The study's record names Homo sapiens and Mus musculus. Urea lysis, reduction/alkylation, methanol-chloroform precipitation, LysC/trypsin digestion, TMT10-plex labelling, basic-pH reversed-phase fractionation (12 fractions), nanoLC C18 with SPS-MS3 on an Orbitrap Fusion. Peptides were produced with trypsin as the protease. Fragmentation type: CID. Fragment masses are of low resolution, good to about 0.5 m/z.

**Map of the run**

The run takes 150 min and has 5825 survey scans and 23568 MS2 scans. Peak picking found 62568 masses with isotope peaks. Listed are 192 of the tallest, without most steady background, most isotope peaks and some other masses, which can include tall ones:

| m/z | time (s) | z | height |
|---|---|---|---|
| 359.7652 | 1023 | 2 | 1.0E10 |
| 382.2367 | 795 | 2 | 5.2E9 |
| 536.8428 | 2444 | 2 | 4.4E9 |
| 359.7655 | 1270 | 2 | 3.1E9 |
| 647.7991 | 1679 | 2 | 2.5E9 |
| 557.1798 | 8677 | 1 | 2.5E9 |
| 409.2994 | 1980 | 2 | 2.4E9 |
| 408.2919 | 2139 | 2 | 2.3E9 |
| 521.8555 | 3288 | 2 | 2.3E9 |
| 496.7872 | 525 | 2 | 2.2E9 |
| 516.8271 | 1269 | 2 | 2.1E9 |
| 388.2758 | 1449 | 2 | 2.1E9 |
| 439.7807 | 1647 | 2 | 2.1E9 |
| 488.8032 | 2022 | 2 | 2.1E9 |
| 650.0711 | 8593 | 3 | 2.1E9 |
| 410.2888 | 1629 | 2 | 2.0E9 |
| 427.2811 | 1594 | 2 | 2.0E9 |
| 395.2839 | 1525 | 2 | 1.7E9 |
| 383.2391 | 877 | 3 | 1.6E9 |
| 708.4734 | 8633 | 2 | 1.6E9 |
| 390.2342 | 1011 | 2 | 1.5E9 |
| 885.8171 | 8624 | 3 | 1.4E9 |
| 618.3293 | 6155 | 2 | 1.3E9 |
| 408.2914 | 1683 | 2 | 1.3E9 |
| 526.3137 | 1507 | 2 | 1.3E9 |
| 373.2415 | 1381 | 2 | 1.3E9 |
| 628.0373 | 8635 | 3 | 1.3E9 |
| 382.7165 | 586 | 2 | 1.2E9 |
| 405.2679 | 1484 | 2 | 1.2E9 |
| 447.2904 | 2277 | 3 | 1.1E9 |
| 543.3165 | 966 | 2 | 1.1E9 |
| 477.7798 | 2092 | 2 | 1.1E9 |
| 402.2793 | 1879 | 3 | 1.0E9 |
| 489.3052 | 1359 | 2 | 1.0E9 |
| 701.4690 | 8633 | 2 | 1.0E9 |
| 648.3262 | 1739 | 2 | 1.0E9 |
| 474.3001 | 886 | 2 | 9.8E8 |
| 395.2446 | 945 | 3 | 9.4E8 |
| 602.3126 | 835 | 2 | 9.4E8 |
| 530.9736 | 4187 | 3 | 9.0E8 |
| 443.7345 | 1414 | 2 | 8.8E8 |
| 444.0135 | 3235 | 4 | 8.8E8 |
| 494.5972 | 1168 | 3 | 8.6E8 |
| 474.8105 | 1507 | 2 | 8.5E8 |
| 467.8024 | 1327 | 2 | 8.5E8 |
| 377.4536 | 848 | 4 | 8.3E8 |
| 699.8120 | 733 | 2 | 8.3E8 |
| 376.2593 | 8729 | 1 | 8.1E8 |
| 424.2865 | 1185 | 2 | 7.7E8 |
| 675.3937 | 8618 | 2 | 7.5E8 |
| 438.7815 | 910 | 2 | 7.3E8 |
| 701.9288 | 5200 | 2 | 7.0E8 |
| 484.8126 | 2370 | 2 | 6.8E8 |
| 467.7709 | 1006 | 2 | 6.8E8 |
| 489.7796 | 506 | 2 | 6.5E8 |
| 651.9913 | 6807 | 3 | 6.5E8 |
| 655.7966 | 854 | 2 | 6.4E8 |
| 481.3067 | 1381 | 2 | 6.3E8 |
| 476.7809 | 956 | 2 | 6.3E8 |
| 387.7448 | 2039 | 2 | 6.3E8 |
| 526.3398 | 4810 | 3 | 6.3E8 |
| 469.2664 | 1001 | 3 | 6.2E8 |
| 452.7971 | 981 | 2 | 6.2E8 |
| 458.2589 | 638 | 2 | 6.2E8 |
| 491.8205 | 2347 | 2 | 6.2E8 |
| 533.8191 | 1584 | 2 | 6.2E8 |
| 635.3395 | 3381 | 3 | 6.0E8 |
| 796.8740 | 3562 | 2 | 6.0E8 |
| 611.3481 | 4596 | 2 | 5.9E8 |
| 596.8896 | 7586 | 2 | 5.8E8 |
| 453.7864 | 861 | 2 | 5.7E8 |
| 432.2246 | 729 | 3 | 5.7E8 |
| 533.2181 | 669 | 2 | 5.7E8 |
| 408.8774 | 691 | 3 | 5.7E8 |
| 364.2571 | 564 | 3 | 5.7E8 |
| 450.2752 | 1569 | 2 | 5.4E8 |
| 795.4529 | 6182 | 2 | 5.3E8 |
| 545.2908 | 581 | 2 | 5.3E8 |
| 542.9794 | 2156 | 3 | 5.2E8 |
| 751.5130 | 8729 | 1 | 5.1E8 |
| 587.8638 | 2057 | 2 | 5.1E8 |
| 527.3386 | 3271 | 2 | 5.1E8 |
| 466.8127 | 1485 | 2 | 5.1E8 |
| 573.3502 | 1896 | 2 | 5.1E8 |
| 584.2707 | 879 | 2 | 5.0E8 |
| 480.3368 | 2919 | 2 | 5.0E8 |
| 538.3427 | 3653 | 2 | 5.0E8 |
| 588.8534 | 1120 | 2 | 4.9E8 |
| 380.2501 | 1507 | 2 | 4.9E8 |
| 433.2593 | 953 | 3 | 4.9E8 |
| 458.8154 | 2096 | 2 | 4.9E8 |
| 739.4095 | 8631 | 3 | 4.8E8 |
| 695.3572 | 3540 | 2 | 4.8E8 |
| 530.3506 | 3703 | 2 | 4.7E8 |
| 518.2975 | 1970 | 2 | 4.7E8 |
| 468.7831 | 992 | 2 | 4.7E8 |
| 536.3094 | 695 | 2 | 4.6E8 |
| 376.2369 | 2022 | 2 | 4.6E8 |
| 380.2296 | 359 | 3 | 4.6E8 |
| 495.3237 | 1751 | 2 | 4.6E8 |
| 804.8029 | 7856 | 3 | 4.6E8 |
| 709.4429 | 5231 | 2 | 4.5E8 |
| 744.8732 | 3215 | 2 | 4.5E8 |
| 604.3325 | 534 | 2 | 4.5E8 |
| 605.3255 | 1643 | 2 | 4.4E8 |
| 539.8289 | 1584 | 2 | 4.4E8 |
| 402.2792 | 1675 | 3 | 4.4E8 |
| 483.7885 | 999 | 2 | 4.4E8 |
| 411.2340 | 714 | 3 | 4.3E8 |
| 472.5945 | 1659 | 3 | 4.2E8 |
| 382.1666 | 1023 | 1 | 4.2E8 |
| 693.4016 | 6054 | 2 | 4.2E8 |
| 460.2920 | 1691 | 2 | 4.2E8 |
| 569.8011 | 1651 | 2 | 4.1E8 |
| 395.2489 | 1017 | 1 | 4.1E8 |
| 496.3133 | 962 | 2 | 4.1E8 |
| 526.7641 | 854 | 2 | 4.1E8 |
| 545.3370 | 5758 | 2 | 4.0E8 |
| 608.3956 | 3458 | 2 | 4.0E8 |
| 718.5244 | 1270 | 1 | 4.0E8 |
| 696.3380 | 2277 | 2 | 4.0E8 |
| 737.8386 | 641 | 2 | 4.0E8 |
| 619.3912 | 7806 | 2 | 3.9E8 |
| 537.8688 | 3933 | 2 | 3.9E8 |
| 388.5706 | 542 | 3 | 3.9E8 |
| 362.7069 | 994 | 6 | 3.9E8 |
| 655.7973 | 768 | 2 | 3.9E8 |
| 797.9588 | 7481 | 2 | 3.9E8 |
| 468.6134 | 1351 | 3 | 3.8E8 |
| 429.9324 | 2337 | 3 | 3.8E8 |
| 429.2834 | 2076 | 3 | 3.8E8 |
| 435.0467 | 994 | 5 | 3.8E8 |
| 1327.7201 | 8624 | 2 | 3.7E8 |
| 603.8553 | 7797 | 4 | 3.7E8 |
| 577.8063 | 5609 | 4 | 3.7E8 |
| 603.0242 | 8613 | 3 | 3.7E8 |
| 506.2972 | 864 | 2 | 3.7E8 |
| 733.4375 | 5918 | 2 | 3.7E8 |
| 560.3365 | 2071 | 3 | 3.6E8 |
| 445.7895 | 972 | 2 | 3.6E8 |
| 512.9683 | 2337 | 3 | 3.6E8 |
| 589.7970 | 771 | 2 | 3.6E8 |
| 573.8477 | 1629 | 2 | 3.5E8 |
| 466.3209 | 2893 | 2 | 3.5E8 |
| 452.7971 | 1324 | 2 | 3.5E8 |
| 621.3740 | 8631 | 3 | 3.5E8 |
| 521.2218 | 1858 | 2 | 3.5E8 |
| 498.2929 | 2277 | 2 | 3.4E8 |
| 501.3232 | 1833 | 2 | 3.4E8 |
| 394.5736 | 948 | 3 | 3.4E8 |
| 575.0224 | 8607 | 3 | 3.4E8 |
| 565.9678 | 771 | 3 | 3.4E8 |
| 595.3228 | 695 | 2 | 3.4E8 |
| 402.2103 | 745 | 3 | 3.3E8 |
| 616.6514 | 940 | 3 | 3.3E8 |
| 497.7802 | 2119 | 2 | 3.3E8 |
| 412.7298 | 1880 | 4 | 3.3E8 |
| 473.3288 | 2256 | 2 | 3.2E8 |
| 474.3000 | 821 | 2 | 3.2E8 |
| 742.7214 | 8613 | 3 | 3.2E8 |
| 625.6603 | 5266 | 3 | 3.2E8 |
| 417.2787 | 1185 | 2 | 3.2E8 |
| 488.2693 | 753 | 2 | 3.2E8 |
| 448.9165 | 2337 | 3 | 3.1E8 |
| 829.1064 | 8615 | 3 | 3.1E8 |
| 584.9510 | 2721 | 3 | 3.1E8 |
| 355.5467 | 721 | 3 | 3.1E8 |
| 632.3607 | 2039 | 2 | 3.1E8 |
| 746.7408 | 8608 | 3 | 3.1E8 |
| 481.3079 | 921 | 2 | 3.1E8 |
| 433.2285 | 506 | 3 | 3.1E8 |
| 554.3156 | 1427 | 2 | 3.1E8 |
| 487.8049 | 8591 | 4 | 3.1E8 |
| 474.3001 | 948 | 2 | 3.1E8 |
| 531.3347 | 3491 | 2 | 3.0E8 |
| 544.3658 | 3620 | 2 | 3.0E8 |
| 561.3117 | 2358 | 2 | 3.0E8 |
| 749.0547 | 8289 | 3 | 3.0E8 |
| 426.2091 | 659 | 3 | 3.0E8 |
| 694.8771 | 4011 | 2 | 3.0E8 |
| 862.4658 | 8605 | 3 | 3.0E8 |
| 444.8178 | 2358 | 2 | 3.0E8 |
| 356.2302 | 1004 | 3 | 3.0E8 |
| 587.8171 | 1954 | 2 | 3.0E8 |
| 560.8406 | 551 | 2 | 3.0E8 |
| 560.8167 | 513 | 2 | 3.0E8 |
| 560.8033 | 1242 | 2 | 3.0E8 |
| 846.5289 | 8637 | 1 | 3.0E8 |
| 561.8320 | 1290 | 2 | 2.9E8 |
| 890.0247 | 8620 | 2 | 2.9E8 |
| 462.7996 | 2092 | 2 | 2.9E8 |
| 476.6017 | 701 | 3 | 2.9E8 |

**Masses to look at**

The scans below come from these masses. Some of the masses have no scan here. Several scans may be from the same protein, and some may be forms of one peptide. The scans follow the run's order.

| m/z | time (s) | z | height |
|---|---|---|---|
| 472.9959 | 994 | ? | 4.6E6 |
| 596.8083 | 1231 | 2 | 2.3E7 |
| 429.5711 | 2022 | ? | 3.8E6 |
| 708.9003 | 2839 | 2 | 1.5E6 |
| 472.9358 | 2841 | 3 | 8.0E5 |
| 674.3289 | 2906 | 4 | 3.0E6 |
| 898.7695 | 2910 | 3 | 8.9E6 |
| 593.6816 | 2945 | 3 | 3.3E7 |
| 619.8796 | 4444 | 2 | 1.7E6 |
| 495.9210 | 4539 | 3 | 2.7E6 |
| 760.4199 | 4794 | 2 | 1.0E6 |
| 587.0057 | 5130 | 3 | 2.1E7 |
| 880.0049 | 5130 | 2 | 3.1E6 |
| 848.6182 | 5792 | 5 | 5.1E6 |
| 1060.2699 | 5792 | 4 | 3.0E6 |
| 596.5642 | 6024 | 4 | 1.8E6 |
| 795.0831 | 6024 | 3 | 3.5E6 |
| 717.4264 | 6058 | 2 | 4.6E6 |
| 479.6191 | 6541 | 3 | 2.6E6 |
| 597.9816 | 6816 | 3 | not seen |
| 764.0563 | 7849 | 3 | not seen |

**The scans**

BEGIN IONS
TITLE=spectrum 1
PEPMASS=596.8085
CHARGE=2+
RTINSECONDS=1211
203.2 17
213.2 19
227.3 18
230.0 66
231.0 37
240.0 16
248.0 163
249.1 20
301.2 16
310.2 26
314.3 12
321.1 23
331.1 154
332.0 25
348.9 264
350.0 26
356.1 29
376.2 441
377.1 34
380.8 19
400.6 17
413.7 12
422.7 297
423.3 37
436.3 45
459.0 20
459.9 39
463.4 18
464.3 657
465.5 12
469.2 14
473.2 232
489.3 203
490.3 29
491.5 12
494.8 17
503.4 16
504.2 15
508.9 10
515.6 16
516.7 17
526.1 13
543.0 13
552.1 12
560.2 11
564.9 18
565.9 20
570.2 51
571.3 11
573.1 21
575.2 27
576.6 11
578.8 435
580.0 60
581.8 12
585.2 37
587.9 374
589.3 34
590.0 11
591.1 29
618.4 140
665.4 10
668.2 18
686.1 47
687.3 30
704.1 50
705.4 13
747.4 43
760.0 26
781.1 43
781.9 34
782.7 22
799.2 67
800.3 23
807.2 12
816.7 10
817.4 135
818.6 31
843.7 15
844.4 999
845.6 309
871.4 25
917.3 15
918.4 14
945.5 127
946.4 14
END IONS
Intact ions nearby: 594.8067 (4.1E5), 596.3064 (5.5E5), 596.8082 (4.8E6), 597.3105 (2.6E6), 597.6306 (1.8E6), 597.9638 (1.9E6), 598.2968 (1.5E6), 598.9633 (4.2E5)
Shortlist:
#1 C[+57.0215]STPEEIK[+229.1629] 0.99
Annotated peaks: y5+ = 844.4; y6-H2O++ = 464.3; y1+ = 376.2; p-H2O++ = 587.9; y5+ M+1 = 845.6; y5++ = 422.7; b3+ = 348.9; y6++ = 473.2; y2+ = 489.3; b2+ = 248.0; b3-H2O+ = 331.1; y3+ = 618.4; b7+ = 817.4; y6+ = 945.5; b7-H2O+ = 799.2; b2-H2O+ = 230.0; b6+ = 704.1; b6-H2O+ = 686.1; y4+ = 747.4; y1+ M+1 = 377.1; y2+ M+1 = 490.3; b5+ = 575.2; b7-H2O+ M+1 = 800.3; a3+ = 321.1; y6+ M+1 = 946.4

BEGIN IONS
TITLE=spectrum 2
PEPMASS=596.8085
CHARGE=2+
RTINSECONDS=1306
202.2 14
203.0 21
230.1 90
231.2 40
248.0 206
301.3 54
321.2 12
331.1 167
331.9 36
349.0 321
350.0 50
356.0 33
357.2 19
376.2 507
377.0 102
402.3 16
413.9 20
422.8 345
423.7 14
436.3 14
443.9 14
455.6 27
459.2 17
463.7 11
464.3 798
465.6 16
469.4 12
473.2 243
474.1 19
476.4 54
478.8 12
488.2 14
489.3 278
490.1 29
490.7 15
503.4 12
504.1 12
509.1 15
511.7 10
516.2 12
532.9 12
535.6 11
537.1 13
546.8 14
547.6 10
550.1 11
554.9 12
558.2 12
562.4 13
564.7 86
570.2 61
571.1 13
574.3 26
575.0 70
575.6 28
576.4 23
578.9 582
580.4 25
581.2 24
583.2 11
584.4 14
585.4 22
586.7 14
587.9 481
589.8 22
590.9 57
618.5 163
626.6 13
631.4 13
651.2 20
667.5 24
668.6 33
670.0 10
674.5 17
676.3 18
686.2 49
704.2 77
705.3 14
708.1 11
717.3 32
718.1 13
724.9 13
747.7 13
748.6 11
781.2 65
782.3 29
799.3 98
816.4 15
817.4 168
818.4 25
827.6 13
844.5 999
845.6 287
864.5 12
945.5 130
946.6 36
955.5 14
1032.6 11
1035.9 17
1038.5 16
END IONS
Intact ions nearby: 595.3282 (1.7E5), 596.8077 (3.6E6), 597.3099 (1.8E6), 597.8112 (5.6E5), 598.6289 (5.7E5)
The same precursor as scan 1, but 2 min later. Recurring here: scan 1's b7+, y1+, y2+, y3+, y5+, y5++, y6+ and y6++.
Shortlist:
#1 C[+57.0215]STPEEIK[+229.1629] 0.99
Annotated peaks: y5+ = 844.5; y6-H2O++ = 464.3; y1+ = 376.2; p-H2O++ = 587.9; y5++ = 422.8; b3+ = 349.0; y5+ M+1 = 845.6; y2+ = 489.3; y6++ = 473.2; b2+ = 248.0; b7+ = 817.4; b3-H2O+ = 331.1; y3+ = 618.5; y6+ = 945.5; y1+ M+1 = 377.0; b7-H2O+ = 799.3; b2-H2O+ = 230.1; b6+ = 704.2; b5+ = 575.0; b6-H2O+ = 686.2; y6+ M+1 = 946.6; b7+ M+1 = 818.4; b6+ M+1 = 705.3

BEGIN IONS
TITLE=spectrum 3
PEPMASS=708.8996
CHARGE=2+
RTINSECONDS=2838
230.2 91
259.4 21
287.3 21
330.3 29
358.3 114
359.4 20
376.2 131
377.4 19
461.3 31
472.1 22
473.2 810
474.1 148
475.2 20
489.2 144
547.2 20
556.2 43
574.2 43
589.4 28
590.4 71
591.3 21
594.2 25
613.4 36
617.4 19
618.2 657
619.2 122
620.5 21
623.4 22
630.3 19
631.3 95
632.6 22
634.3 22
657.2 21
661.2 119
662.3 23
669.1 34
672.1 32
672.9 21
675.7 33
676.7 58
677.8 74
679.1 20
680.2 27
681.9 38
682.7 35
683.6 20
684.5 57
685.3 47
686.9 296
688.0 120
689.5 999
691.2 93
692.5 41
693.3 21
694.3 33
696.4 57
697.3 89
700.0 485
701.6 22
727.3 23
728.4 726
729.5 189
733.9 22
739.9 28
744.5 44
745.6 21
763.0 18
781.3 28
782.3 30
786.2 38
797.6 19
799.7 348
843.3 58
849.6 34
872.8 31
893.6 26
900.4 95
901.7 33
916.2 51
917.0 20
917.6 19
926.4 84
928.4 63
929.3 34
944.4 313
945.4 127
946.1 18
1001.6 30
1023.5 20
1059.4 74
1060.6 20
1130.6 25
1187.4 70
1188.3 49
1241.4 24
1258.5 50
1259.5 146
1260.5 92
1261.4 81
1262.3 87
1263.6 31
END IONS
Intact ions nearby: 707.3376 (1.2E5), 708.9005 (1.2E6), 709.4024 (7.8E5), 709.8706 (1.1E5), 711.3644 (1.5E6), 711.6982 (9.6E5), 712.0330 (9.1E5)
Shortlist:
#1 [+229.1629]-GAMEAPGTPK[+229.1629] 0.99
Annotated peaks: b5+ = 689.5; y2+ = 473.2; y5+ = 728.4; b4+ = 618.2; p-H2O++ = 700.0; y6+ = 799.7; b8+ = 944.4; y5+ M+1 = 729.5; y2+ M+1 = 474.1; b3+ = 489.2; y1+ = 376.2; b8+ M+1 = 945.4; b4+ M+1 = 619.2; b2+ = 358.3; y4+ = 631.3; b8-H2O+ = 926.4; y8+ = 1059.4; a4+ = 590.4; y7+ = 928.4; b7+ = 843.3; y3+ = 574.2; b6+ = 786.2; y4-H2O+ = 613.4; y7+ M+1 = 929.3; a3+ = 461.3; a2+ = 330.3; y9+ = 1130.6; b1+ = 287.3; b2+ M+1 = 359.4; y8+ M+1 = 1060.6; b9-H2O+ = 1023.5; y1+ M+1 = 377.4

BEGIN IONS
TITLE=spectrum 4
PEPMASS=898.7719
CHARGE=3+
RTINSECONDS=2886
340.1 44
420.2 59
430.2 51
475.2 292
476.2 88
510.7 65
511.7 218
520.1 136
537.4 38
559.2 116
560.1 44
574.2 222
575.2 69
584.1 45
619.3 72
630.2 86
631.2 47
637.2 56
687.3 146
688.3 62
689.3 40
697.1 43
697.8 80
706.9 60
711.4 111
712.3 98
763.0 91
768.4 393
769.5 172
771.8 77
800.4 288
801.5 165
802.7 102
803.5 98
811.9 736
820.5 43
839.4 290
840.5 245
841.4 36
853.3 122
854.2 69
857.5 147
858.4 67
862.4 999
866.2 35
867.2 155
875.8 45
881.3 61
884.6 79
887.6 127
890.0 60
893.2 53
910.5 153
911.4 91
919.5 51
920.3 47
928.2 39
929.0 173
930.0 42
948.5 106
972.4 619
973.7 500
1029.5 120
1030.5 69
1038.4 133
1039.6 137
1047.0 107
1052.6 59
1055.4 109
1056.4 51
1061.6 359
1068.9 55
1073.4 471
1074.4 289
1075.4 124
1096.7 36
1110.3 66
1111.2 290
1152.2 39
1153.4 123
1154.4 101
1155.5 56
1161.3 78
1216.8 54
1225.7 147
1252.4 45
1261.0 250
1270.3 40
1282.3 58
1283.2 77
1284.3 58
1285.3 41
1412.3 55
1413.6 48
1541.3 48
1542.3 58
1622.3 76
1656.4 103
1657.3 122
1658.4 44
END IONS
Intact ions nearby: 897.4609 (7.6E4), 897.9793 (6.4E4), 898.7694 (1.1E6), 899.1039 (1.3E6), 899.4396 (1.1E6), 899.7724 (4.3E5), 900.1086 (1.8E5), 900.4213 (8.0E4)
Shortlist:
#1 [+229.1629]-AEEAGIGDTPNQEDQAAGHVTQAR 0.99
Annotated peaks: y16++ = 862.4; y15++ = 811.9; b8+ = 972.4; b9+ = 1073.4; y7+ = 768.4; y4+ = 475.2; y8+ = 839.4; b9+ M+1 = 1074.4; b6+ = 800.4; b23++ = 1261.0; y5+ = 574.2; y7+ M+1 = 769.5; b6+ M+1 = 801.5; y9+ = 910.5; b7+ = 857.5; b5+ = 687.3; y10+ = 1038.4; y11+ = 1153.4; y16-NH3++ or y16-H2O++ = 853.3; b3+ = 559.2; y6+ = 711.4; b9-H2O+ = 1055.4; y11+ M+1 = 1154.4; y14++ = 763.0; y9+ M+1 = 911.4; y4+ M+1 = 476.2; b4+ = 630.2; y5+ M+1 = 575.2; b7+ M+1 = 858.4; b5+ M+1 = 688.3; b9-H2O+ M+1 = 1056.4; b2+ = 430.2; b4+ M+1 = 631.2; b3+ M+1 = 560.1

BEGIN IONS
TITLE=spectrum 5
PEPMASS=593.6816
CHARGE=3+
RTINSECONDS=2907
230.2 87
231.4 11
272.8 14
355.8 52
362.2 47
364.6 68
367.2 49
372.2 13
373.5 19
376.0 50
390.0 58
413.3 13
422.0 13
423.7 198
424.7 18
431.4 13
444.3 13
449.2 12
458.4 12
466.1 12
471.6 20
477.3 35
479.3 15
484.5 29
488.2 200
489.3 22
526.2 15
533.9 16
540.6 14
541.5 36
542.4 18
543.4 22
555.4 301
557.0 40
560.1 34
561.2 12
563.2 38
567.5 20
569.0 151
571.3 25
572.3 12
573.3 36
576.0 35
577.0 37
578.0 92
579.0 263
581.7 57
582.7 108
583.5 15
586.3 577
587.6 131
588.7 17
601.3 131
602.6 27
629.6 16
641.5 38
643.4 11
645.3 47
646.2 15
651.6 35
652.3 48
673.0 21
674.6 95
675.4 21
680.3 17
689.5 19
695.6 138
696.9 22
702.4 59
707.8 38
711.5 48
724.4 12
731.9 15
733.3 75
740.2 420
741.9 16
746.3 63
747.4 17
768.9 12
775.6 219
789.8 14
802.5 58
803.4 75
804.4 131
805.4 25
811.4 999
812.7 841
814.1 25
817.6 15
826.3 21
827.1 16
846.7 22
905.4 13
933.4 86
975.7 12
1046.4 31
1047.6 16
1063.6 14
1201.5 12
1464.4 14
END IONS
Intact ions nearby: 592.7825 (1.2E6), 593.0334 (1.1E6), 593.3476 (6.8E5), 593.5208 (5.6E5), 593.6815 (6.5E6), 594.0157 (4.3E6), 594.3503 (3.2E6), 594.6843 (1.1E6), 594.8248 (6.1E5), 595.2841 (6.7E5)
Shortlist:
#1 [+229.1629]-C[+57.0215]STPEEIK[+229.1629]K[+229.1629] 0.99
Annotated peaks: y4++ = 488.2; y3++ = 423.7; y8++ = 695.6; p-H2O+++ = 587.6; b5+ = 804.4; y6++ = 601.3; b3+ = 578.0; b6+ = 933.4; y2+ = 733.3; b8++ = 702.4; b1+ = 390.0; y1+ = 376.0; y2++ = 367.2; b3-H2O+ = 560.1; b7+ = 1046.4; b5+ M+1 = 805.4; b3-H2O+ M+1 = 561.2

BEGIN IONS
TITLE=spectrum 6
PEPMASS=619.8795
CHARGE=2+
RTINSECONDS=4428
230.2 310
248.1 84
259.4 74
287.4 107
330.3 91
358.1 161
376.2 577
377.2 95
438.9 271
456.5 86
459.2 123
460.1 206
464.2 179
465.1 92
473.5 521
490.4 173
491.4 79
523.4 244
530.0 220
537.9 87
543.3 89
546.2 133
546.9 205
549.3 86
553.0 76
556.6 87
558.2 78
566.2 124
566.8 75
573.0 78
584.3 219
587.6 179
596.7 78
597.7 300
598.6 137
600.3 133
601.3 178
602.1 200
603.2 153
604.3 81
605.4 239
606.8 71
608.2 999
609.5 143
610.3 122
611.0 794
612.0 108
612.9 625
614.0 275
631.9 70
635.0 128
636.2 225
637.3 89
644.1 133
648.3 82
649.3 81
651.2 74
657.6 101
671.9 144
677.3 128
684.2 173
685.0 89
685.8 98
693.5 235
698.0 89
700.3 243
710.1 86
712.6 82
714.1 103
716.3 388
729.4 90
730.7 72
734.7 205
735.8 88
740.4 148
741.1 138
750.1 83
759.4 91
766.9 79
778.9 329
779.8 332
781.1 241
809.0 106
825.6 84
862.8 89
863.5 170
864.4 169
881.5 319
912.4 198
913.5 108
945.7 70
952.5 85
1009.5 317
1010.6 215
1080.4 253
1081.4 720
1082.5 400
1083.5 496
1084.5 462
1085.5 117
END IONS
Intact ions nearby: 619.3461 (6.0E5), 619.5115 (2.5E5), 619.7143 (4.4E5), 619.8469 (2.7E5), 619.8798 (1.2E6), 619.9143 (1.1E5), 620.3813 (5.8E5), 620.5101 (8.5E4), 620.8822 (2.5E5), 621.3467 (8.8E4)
Shortlist:
#1 [+229.1629]-GATSGLFK[+229.1629] 0.99
Annotated peaks: p-H2O++ = 611.0; y1+ = 376.2; b6+ = 716.3; y6+ = 881.5; y2+ = 523.4; y4+ = 693.5; y3+ = 636.2; b7+ or y6-H2O+ = 863.5; b2+ = 358.1; b4+ = 546.2; b3+ = 459.2; y1+ M+1 = 377.2; a2+ = 330.3; y3+ M+1 = 637.3; y7+ = 952.5; a1+ = 259.4

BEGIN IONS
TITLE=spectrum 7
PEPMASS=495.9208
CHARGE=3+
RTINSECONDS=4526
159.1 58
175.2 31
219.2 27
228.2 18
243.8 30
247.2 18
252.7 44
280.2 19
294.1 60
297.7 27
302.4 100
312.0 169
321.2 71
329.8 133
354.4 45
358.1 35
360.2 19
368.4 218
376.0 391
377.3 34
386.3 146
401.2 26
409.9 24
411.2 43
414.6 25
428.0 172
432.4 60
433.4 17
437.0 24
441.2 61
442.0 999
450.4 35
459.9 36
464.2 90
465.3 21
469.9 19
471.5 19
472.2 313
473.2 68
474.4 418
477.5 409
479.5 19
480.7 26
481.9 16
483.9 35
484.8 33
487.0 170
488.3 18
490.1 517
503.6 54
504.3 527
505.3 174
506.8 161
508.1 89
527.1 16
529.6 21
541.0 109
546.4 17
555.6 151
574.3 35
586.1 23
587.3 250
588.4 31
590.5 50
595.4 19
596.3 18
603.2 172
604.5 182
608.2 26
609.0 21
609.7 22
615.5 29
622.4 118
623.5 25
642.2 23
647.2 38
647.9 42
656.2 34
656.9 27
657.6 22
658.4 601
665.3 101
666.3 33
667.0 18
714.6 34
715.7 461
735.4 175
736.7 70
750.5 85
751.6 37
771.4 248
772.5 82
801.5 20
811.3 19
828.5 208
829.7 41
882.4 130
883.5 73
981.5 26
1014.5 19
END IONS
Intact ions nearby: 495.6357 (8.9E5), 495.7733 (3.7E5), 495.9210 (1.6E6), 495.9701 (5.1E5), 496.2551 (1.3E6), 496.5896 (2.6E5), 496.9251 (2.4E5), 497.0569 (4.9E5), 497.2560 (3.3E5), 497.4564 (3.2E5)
Shortlist:
#1 [+229.1629]-EDLQLWC[+57.0215]HR 0.99
Annotated peaks: y4+ = 658.4; p-H2O+++ = 490.1; b2+ = 474.4; y3+ = 472.2; b3+ = 587.3; y5+ = 771.4; b5+ = 828.5; y2+ = 312.0; y7++ = 506.8; y5++ = 386.3; y4++ = 329.8; y6-NH3+ = 882.4; b6++ = 508.1; y5+ M+1 = 772.5; y6-NH3+ M+1 = 883.5; y3+ M+1 = 473.2; imm W = 159.1; y6++ = 450.4; y1+ = 175.2; b3+ M+1 = 588.4

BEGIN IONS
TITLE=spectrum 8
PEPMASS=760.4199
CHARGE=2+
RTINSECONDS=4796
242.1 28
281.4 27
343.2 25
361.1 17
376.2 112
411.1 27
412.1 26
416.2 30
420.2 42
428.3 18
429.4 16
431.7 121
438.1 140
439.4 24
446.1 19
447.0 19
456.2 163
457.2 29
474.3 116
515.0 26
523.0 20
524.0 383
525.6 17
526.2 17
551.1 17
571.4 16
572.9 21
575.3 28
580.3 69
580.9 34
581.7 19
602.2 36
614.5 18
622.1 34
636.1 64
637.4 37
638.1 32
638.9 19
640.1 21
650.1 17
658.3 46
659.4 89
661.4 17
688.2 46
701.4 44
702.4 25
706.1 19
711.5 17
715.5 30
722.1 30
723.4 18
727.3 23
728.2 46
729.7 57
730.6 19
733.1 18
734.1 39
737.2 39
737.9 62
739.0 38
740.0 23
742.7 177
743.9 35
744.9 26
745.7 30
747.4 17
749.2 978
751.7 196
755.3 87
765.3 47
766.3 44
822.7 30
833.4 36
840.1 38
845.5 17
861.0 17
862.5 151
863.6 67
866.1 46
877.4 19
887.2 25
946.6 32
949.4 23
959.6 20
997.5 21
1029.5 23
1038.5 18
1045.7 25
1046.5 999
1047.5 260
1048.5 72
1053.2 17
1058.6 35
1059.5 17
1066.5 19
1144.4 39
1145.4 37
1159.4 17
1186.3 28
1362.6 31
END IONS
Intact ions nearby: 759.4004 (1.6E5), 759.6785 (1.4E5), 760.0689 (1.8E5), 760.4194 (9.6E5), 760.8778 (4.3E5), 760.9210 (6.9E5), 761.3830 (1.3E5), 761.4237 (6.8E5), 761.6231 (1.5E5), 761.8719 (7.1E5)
Shortlist:
#1 TTGTLPSPQNFK[+229.1629] 0.99
Annotated peaks: y7+ = 1046.5; y7++ = 524.0; y7+ M+1 = 1047.5; p-H2O++ = 751.7; b5-H2O+ = 456.2; y5+ = 862.5; b5+ = 474.3; y1+ = 376.2; y10++ = 659.4; b8+ = 755.3; y8++ = 580.3; y5+ M+1 = 863.6; b7+ = 658.3; y3+ = 637.4; b3-H2O+ = 242.1; b4-H2O+ = 343.2; a8+ = 727.3; y6+ = 949.4; y7-NH3+ = 1029.5; b10+ = 997.5

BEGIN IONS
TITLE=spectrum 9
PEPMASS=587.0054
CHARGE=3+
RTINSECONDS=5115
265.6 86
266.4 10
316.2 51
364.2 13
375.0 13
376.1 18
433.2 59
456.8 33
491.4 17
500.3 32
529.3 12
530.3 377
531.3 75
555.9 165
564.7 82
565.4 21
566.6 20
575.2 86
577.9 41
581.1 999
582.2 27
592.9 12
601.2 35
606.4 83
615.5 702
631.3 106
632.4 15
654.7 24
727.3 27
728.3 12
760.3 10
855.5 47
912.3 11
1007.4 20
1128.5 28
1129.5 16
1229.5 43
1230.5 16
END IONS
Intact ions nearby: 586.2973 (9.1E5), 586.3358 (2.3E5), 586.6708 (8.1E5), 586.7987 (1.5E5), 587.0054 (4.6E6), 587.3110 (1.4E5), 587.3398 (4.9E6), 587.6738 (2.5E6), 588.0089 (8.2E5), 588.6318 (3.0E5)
Shortlist:
#1 [+229.1629]-ELAALQGSETPGK[+229.1629] 0.99
Annotated peaks: p-H2O+++ = 581.1; b10++ = 615.5; y3+ = 530.3; b9-H2O++ = 555.9; y4+ = 631.3; y3++ = 265.6; b10-H2O++ = 606.4; y3+ M+1 = 531.3; y2+ = 433.2; y4++ = 316.2; b6+ = 855.5; b10+ = 1229.5; b7++ = 456.8; b8++ = 500.3; b9+ = 1128.5; b5+ = 727.3; b11-H2O++ = 654.7; b10+ M+1 = 1230.5; b9+ M+1 = 1129.5; y4+ M+1 = 632.4; b5+ M+1 = 728.3; y5+ = 760.3

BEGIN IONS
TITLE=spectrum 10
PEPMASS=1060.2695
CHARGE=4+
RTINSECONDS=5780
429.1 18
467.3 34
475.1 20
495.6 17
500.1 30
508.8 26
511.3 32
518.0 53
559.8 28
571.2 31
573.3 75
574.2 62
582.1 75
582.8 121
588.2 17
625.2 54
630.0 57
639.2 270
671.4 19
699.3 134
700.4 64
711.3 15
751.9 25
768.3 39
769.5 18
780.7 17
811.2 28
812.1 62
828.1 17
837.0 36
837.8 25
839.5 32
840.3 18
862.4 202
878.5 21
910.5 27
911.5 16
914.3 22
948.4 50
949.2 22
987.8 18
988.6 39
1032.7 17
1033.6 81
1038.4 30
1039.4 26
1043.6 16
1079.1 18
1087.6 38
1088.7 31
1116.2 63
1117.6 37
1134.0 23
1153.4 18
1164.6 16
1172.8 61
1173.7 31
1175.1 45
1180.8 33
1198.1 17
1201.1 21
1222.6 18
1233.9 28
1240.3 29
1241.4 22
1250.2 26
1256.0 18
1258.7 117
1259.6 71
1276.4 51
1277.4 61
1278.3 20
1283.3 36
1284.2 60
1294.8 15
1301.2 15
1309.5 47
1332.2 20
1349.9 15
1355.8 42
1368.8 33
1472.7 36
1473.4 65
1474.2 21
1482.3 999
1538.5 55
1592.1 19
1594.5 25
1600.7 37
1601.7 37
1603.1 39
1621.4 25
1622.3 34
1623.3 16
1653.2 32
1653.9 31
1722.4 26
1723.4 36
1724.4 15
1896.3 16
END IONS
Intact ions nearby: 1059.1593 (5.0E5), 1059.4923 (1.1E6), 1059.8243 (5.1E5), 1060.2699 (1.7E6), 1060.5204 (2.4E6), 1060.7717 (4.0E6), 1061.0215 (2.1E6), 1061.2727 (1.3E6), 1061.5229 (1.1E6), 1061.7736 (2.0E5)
Against scan 4, the neutral mass is about 1543.76 Da heavier. Recurring here: scan 4's y7+, y8+, y9+, y10+ and y16++.
Shortlist:
#1 [+229.1629]-QAAAQPHTEIPEGITAEEAGIGDTPNQEDQAAGHVTQAR 0.99
Annotated peaks: b10++ = 639.2; y16++ = 862.4; b5+ = 699.3; b23++ = 1258.7; b5+ M+1 = 700.4; b20++ = 1116.2; b10+ = 1276.4; y7+ = 768.3; b19++ = 1087.6; b29++ = 1600.7; b14++ = 837.0; b7++ = 467.3; y27++ = 1368.8; y32++ = 1653.2; y8+ = 839.5; b4+ = 571.2; b3+ = 500.1; y10+ = 1038.4; y9+ = 910.5; b12++ = 751.9; b22++ = 1201.1; y8+ M+1 = 840.3; y9+ M+1 = 911.5

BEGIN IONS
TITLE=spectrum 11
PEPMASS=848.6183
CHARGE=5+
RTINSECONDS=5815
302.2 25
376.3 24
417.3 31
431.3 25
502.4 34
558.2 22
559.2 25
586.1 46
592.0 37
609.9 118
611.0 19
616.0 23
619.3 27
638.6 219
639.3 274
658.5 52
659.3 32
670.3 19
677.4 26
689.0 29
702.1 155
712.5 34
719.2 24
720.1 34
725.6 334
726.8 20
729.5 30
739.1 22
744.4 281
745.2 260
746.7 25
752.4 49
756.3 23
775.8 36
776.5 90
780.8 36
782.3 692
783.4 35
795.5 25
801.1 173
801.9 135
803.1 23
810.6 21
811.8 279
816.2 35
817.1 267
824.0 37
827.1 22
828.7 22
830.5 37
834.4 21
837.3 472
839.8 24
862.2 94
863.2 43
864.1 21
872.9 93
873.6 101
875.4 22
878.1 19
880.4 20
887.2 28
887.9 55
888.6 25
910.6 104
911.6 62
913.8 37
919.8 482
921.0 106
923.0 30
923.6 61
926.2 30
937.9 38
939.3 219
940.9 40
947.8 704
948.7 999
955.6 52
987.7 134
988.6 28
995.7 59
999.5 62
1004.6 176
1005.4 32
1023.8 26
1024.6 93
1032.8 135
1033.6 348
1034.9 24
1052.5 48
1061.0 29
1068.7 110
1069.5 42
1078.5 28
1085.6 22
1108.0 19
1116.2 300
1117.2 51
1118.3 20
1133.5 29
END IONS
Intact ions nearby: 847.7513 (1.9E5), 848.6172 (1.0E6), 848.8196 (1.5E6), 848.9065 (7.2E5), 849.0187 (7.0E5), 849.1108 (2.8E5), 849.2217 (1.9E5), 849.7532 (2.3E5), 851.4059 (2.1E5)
Shortlist:
#1 [+229.1629]-QAAAQPHTEIPEGITAEEAGIGDTPNQEDQAAGHVTQAR isolated at M+1 0.70
Annotated peaks: y18++ = 947.8; y17++ = 919.8; b14++ = 837.3; b20++ = 1116.2; b10++ = 639.3; y19++ = 1004.6; b17++ = 987.7; y21++ = 1068.7; y9+ = 910.6; y16++ = 862.2; y9+ M+1 = 911.6

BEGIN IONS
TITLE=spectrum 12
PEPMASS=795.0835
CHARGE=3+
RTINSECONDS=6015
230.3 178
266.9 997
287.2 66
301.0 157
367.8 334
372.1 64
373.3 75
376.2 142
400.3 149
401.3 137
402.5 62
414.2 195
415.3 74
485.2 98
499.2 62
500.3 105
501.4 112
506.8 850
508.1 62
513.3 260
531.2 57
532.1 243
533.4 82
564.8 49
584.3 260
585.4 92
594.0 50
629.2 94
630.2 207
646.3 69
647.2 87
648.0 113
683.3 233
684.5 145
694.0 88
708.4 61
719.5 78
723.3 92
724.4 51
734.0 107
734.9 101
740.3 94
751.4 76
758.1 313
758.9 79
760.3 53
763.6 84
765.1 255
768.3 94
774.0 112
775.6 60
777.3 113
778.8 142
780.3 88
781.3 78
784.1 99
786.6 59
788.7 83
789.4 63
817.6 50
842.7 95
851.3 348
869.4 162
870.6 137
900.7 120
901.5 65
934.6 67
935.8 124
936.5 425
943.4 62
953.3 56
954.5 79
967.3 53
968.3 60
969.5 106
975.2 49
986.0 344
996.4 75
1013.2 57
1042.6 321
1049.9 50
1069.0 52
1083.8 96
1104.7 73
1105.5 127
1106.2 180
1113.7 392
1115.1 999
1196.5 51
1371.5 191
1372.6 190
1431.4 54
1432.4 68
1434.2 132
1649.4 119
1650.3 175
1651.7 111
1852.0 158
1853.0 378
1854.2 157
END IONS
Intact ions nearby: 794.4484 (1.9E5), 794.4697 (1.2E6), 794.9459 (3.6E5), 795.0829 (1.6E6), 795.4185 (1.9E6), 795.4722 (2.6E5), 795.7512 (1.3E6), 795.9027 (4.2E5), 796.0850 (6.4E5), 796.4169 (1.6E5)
Shortlist:
#1 [+229.1629]-ALVAVGEVC[+57.0215]QDYDSDK[+229.1629]R 0.99
Annotated peaks: y2++ = 266.9; y6++ = 506.8; y12++ or b7-H2O+ = 851.3; y4++ = 367.8; y10++ = 758.1; b4+ = 584.3; b3+ = 513.3; y2+ = 532.1; b5+ = 683.3; y3-NH3+ = 630.2; b2+ = 414.2; b11+ = 1371.5; b11+ M+1 = 1372.6; b7+ = 869.4; b1+ = 301.0; b16++ = 1105.5; y14++ = 935.8; y13++ = 900.7; a3+ or b8++ = 485.2; b6+ = 740.3; b12++ = 768.3; y3-H2O+ or b10++ = 629.2; b4+ M+1 = 585.4; y3+ = 647.2; b2+ M+1 = 415.3; y9++ = 708.4; b8+ = 968.3

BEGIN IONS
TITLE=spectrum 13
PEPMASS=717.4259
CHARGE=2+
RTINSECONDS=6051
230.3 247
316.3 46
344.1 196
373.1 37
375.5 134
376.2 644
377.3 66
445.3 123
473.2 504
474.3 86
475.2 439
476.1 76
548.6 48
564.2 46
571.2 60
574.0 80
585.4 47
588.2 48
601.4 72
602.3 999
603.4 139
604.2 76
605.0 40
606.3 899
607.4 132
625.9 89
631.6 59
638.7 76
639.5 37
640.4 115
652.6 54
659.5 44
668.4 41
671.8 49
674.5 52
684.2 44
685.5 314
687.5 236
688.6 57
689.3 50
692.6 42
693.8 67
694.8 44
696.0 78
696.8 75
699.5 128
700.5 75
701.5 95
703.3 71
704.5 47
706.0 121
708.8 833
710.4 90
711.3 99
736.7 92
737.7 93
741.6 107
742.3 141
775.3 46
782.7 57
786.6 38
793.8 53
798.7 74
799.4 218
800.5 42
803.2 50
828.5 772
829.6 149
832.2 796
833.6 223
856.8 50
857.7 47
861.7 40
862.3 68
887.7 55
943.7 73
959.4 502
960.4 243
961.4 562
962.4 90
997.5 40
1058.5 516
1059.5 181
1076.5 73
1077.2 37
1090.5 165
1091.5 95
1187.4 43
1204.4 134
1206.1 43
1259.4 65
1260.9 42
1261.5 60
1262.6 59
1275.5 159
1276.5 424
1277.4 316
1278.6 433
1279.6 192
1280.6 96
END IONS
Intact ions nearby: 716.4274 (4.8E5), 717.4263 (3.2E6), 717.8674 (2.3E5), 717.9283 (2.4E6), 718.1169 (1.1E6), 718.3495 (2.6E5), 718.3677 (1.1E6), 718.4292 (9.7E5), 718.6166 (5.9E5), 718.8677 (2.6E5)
Shortlist:
#1 [+229.1629]-NEELIMVK[+229.1629] 0.99
Annotated peaks: b3+ = 602.3; y3+ = 606.3; y5+ = 832.2; b5+ = 828.5; y1+ = 376.2; y6+ = 961.4; b7+ = 1058.5; b2+ = 473.2; b6+ = 959.4; y2+ = 475.2; b6+ M+1 = 960.4; b1+ = 344.1; b7+ M+1 = 1059.5; y7+ = 1090.5; b5+ M+1 = 829.6; b3+ M+1 = 603.4; y3+ M+1 = 607.4; a2+ = 445.3; y7+ M+1 = 1091.5; y6+ M+1 = 962.4; b2+ M+1 = 474.3; a3+ = 574.0; y2+ M+1 = 476.1; y1+ M+1 = 377.3; a1+ = 316.3

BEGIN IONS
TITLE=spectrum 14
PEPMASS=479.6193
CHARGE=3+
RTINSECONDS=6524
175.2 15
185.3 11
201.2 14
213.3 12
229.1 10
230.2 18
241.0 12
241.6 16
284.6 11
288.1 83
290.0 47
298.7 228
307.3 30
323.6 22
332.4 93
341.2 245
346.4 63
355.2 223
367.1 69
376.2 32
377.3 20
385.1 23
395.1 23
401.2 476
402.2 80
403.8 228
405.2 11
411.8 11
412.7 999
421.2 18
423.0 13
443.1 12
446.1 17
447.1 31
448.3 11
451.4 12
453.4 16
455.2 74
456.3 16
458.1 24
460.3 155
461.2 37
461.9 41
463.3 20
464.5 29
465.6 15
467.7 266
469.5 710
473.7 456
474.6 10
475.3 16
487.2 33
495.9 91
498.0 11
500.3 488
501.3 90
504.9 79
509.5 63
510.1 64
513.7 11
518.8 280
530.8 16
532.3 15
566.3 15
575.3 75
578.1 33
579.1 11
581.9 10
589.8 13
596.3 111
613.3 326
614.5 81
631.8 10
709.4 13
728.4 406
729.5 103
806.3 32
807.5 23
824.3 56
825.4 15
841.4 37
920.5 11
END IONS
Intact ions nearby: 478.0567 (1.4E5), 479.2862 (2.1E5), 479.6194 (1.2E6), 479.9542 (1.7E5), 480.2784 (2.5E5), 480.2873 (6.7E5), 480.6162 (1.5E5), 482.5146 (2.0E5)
Shortlist:
#1 [+229.1629]-HNN[+0.9840]LDLVIIR 0.60
#2 [+229.1629]-HN[+0.9840]NLDLVIIR 0.40
Annotated peaks, taking the likeliest candidate: b5++ = 412.7; b6++ = 469.5; y4+ = 500.3; y3+ = 401.2; p-H2O+++ = 473.7; y6+ = 728.4; y5+ = 613.3; b7++ = 518.8; b3++ or y5-NH3++ = 298.7; b5-H2O++ = 403.8; b4++ = 355.2; b6-H2O++ = 460.3; b3+ or y5-NH3+ = 596.3; y6+ M+1 = 729.5; y4+ M+1 = 501.3; y2+ = 288.1; y5+ M+1 = 614.5; y3+ M+1 = 402.2; b8++ = 575.3; b1+ = 367.1; b5+ = 824.3; y7+ = 841.4; b3-H2O+ = 578.1; b5-H2O+ = 806.3; y5++ = 307.3; b5+ M+1 = 825.4; b3-H2O+ M+1 = 579.1

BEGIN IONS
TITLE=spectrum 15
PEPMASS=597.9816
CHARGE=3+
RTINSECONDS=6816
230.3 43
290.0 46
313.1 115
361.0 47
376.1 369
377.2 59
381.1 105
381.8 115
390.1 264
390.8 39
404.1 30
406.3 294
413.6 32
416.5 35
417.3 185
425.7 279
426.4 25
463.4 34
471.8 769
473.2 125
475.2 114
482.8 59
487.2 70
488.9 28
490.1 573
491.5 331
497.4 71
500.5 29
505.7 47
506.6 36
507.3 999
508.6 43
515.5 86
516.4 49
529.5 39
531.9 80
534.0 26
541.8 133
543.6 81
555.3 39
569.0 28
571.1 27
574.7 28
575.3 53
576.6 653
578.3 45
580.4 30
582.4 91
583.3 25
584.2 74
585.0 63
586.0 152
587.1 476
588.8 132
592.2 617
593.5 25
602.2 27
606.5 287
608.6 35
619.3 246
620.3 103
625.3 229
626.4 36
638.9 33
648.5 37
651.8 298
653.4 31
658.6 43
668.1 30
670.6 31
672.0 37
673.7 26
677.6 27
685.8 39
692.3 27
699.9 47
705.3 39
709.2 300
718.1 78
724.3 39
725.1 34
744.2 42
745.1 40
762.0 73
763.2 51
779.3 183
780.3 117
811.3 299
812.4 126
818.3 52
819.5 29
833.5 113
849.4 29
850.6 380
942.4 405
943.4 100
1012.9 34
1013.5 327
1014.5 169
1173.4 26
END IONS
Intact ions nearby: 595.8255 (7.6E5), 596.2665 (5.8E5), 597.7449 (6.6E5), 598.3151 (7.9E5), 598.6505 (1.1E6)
Shortlist:
#1 [+229.1629]-GPIQWMAC[+57.0215]ENK[+229.1629] 0.99
Annotated peaks: b7++ = 507.3; b6++ = 471.8; p-H2O+++ = 592.2; y2+ = 490.1; b8++ = 587.1; b6+ = 942.4; y5+ = 850.6; y1+ = 376.1; y6++ = 491.5; b7+ = 1013.5; b10++ = 709.2; b5+ = 811.3; b9++ = 651.8; b5++ = 406.3; y5++ = 425.7; y4++ = 390.1; y3+ = 619.3; b4+ = 625.3; y4+ = 779.3; b7+ M+1 = 1014.5; b5+ M+1 = 812.4; y2-NH3+ = 473.2; y4+ M+1 = 780.3; b4++ = 313.1; y3+ M+1 = 620.3; b6+ M+1 = 943.4; y7++ = 584.2; y1+ M+1 = 377.2; b4+ M+1 = 626.4; b8+ = 1173.4

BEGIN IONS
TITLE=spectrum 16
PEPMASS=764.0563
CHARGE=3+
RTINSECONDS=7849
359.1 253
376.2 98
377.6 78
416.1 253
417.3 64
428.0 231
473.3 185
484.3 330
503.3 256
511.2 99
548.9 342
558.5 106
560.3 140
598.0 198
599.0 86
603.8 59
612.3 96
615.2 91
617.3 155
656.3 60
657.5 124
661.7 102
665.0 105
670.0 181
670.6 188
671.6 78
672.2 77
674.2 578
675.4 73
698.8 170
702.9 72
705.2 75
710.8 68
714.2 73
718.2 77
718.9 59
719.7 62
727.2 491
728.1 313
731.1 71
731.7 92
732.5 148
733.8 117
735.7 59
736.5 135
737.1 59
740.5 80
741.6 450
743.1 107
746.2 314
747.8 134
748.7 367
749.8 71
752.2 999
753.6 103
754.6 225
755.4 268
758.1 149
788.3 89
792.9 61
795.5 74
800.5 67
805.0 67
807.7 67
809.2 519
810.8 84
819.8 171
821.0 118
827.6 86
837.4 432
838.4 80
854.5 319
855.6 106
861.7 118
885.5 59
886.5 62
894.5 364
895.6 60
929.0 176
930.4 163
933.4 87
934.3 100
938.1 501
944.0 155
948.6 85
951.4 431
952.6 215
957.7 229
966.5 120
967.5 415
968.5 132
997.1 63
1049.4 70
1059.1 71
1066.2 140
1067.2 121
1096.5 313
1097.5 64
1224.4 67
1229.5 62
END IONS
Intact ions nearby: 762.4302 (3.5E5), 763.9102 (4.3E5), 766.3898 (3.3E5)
Shortlist:
#1 [+229.1629]-APITELLEQN[+0.9840]GGYGNSGPSR 0.90
Annotated peaks: y7+ = 674.2; b13++ = 809.2; b16++ = 938.1; b12++ = 727.2; b5+ = 741.6; y8+ = 837.4; y10+ = 951.4; b7+ = 967.5; b15++ or y9+ = 894.5; b6+ = 854.5; b8+ = 1096.5; y5+ = 503.3; y4+ = 416.1; y3+ = 359.1; y12++ = 598.0; b10++ = 670.6; b16-H2O++ = 929.0; b11++ = 698.8; y6+ = 617.3; p-H2O+++ = 758.1; b7+ M+1 = 968.5; b17++ = 966.5; b6+ M+1 = 855.6; b3+ = 511.2; b4+ = 612.3; y8+ M+1 = 838.4; y7+ M+1 = 675.4; b8+ M+1 = 1097.5; y4+ M+1 = 417.3; y7-H2O+ = 656.3; b15-H2O++ = 885.5

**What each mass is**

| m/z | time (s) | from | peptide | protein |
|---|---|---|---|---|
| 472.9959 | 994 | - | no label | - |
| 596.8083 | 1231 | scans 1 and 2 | C[+57.0215]STPEEIK[+229.1629] | Dstn |
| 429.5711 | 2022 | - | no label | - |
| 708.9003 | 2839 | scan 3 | [+229.1629]-GAMEAPGTPK[+229.1629] | Prrt3 |
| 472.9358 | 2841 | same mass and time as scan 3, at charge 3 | [+229.1629]-GAMEAPGTPK[+229.1629] | Prrt3 |
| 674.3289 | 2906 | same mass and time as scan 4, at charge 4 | [+229.1629]-AEEAGIGDTPNQEDQAAGHVTQAR | a variant or close relative of Mapt |
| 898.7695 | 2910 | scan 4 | [+229.1629]-AEEAGIGDTPNQEDQAAGHVTQAR | a variant or close relative of Mapt |
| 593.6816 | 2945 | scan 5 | [+229.1629]-C[+57.0215]STPEEIK[+229.1629]K[+229.1629] | Dstn |
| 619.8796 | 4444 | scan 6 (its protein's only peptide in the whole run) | [+229.1629]-GATSGLFK[+229.1629] | Znf22 (rests on one peptide) |
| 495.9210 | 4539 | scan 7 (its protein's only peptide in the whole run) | [+229.1629]-EDLQLWC[+57.0215]HR | Lclat1 (rests on one peptide) |
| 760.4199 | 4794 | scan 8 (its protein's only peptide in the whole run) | TTGTLPSPQNFK[+229.1629] | Mpp3 (rests on one peptide) |
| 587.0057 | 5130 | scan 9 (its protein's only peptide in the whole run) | [+229.1629]-ELAALQGSETPGK[+229.1629] | Chrm1 (rests on one peptide) |
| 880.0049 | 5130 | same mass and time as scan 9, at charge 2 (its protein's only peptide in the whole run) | [+229.1629]-ELAALQGSETPGK[+229.1629] | Chrm1 (rests on one peptide) |
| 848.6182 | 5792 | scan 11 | [+229.1629]-QAAAQPHTEIPEGITAEEAGIGDTPNQEDQAAGHVTQAR isolated at M+1 (uncertain) | a variant or close relative of Mapt, if the peptide is right |
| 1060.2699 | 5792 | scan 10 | [+229.1629]-QAAAQPHTEIPEGITAEEAGIGDTPNQEDQAAGHVTQAR | a variant or close relative of Mapt |
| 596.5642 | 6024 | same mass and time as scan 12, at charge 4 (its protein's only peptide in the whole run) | [+229.1629]-ALVAVGEVC[+57.0215]QDYDSDK[+229.1629]R | Cpne7 (rests on one peptide) |
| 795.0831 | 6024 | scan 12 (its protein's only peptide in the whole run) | [+229.1629]-ALVAVGEVC[+57.0215]QDYDSDK[+229.1629]R | Cpne7 (rests on one peptide) |
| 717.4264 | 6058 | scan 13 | [+229.1629]-NEELIMVK[+229.1629] | Prrt3 |
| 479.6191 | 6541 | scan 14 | [+229.1629]-HNN[+0.9840]LDLVIIR (site uncertain) | Idh3b |
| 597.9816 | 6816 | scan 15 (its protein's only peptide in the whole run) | [+229.1629]-GPIQWMAC[+57.0215]ENK[+229.1629] | Cacna2d1 (rests on one peptide) |
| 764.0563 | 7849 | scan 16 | [+229.1629]-APITELLEQN[+0.9840]GGYGNSGPSR | Gak |

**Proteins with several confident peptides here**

- Scans 1, 2 and 5: 2 peptides of Destrin (Dstn, Q9R0P5). These scans cover residues 23-31 of its 165 residues.
- Scans 3 and 13: 2 peptides of Proline-rich transmembrane protein 3 (Prrt3, Q6PE13). These scans cover residues 176-183 and 346-355 of its 971 residues.
- Scans 4 and 10: 2 peptides of Microtubule-associated protein tau (Mapt, P10637) or of its close relatives. Scan 11 may belong here too.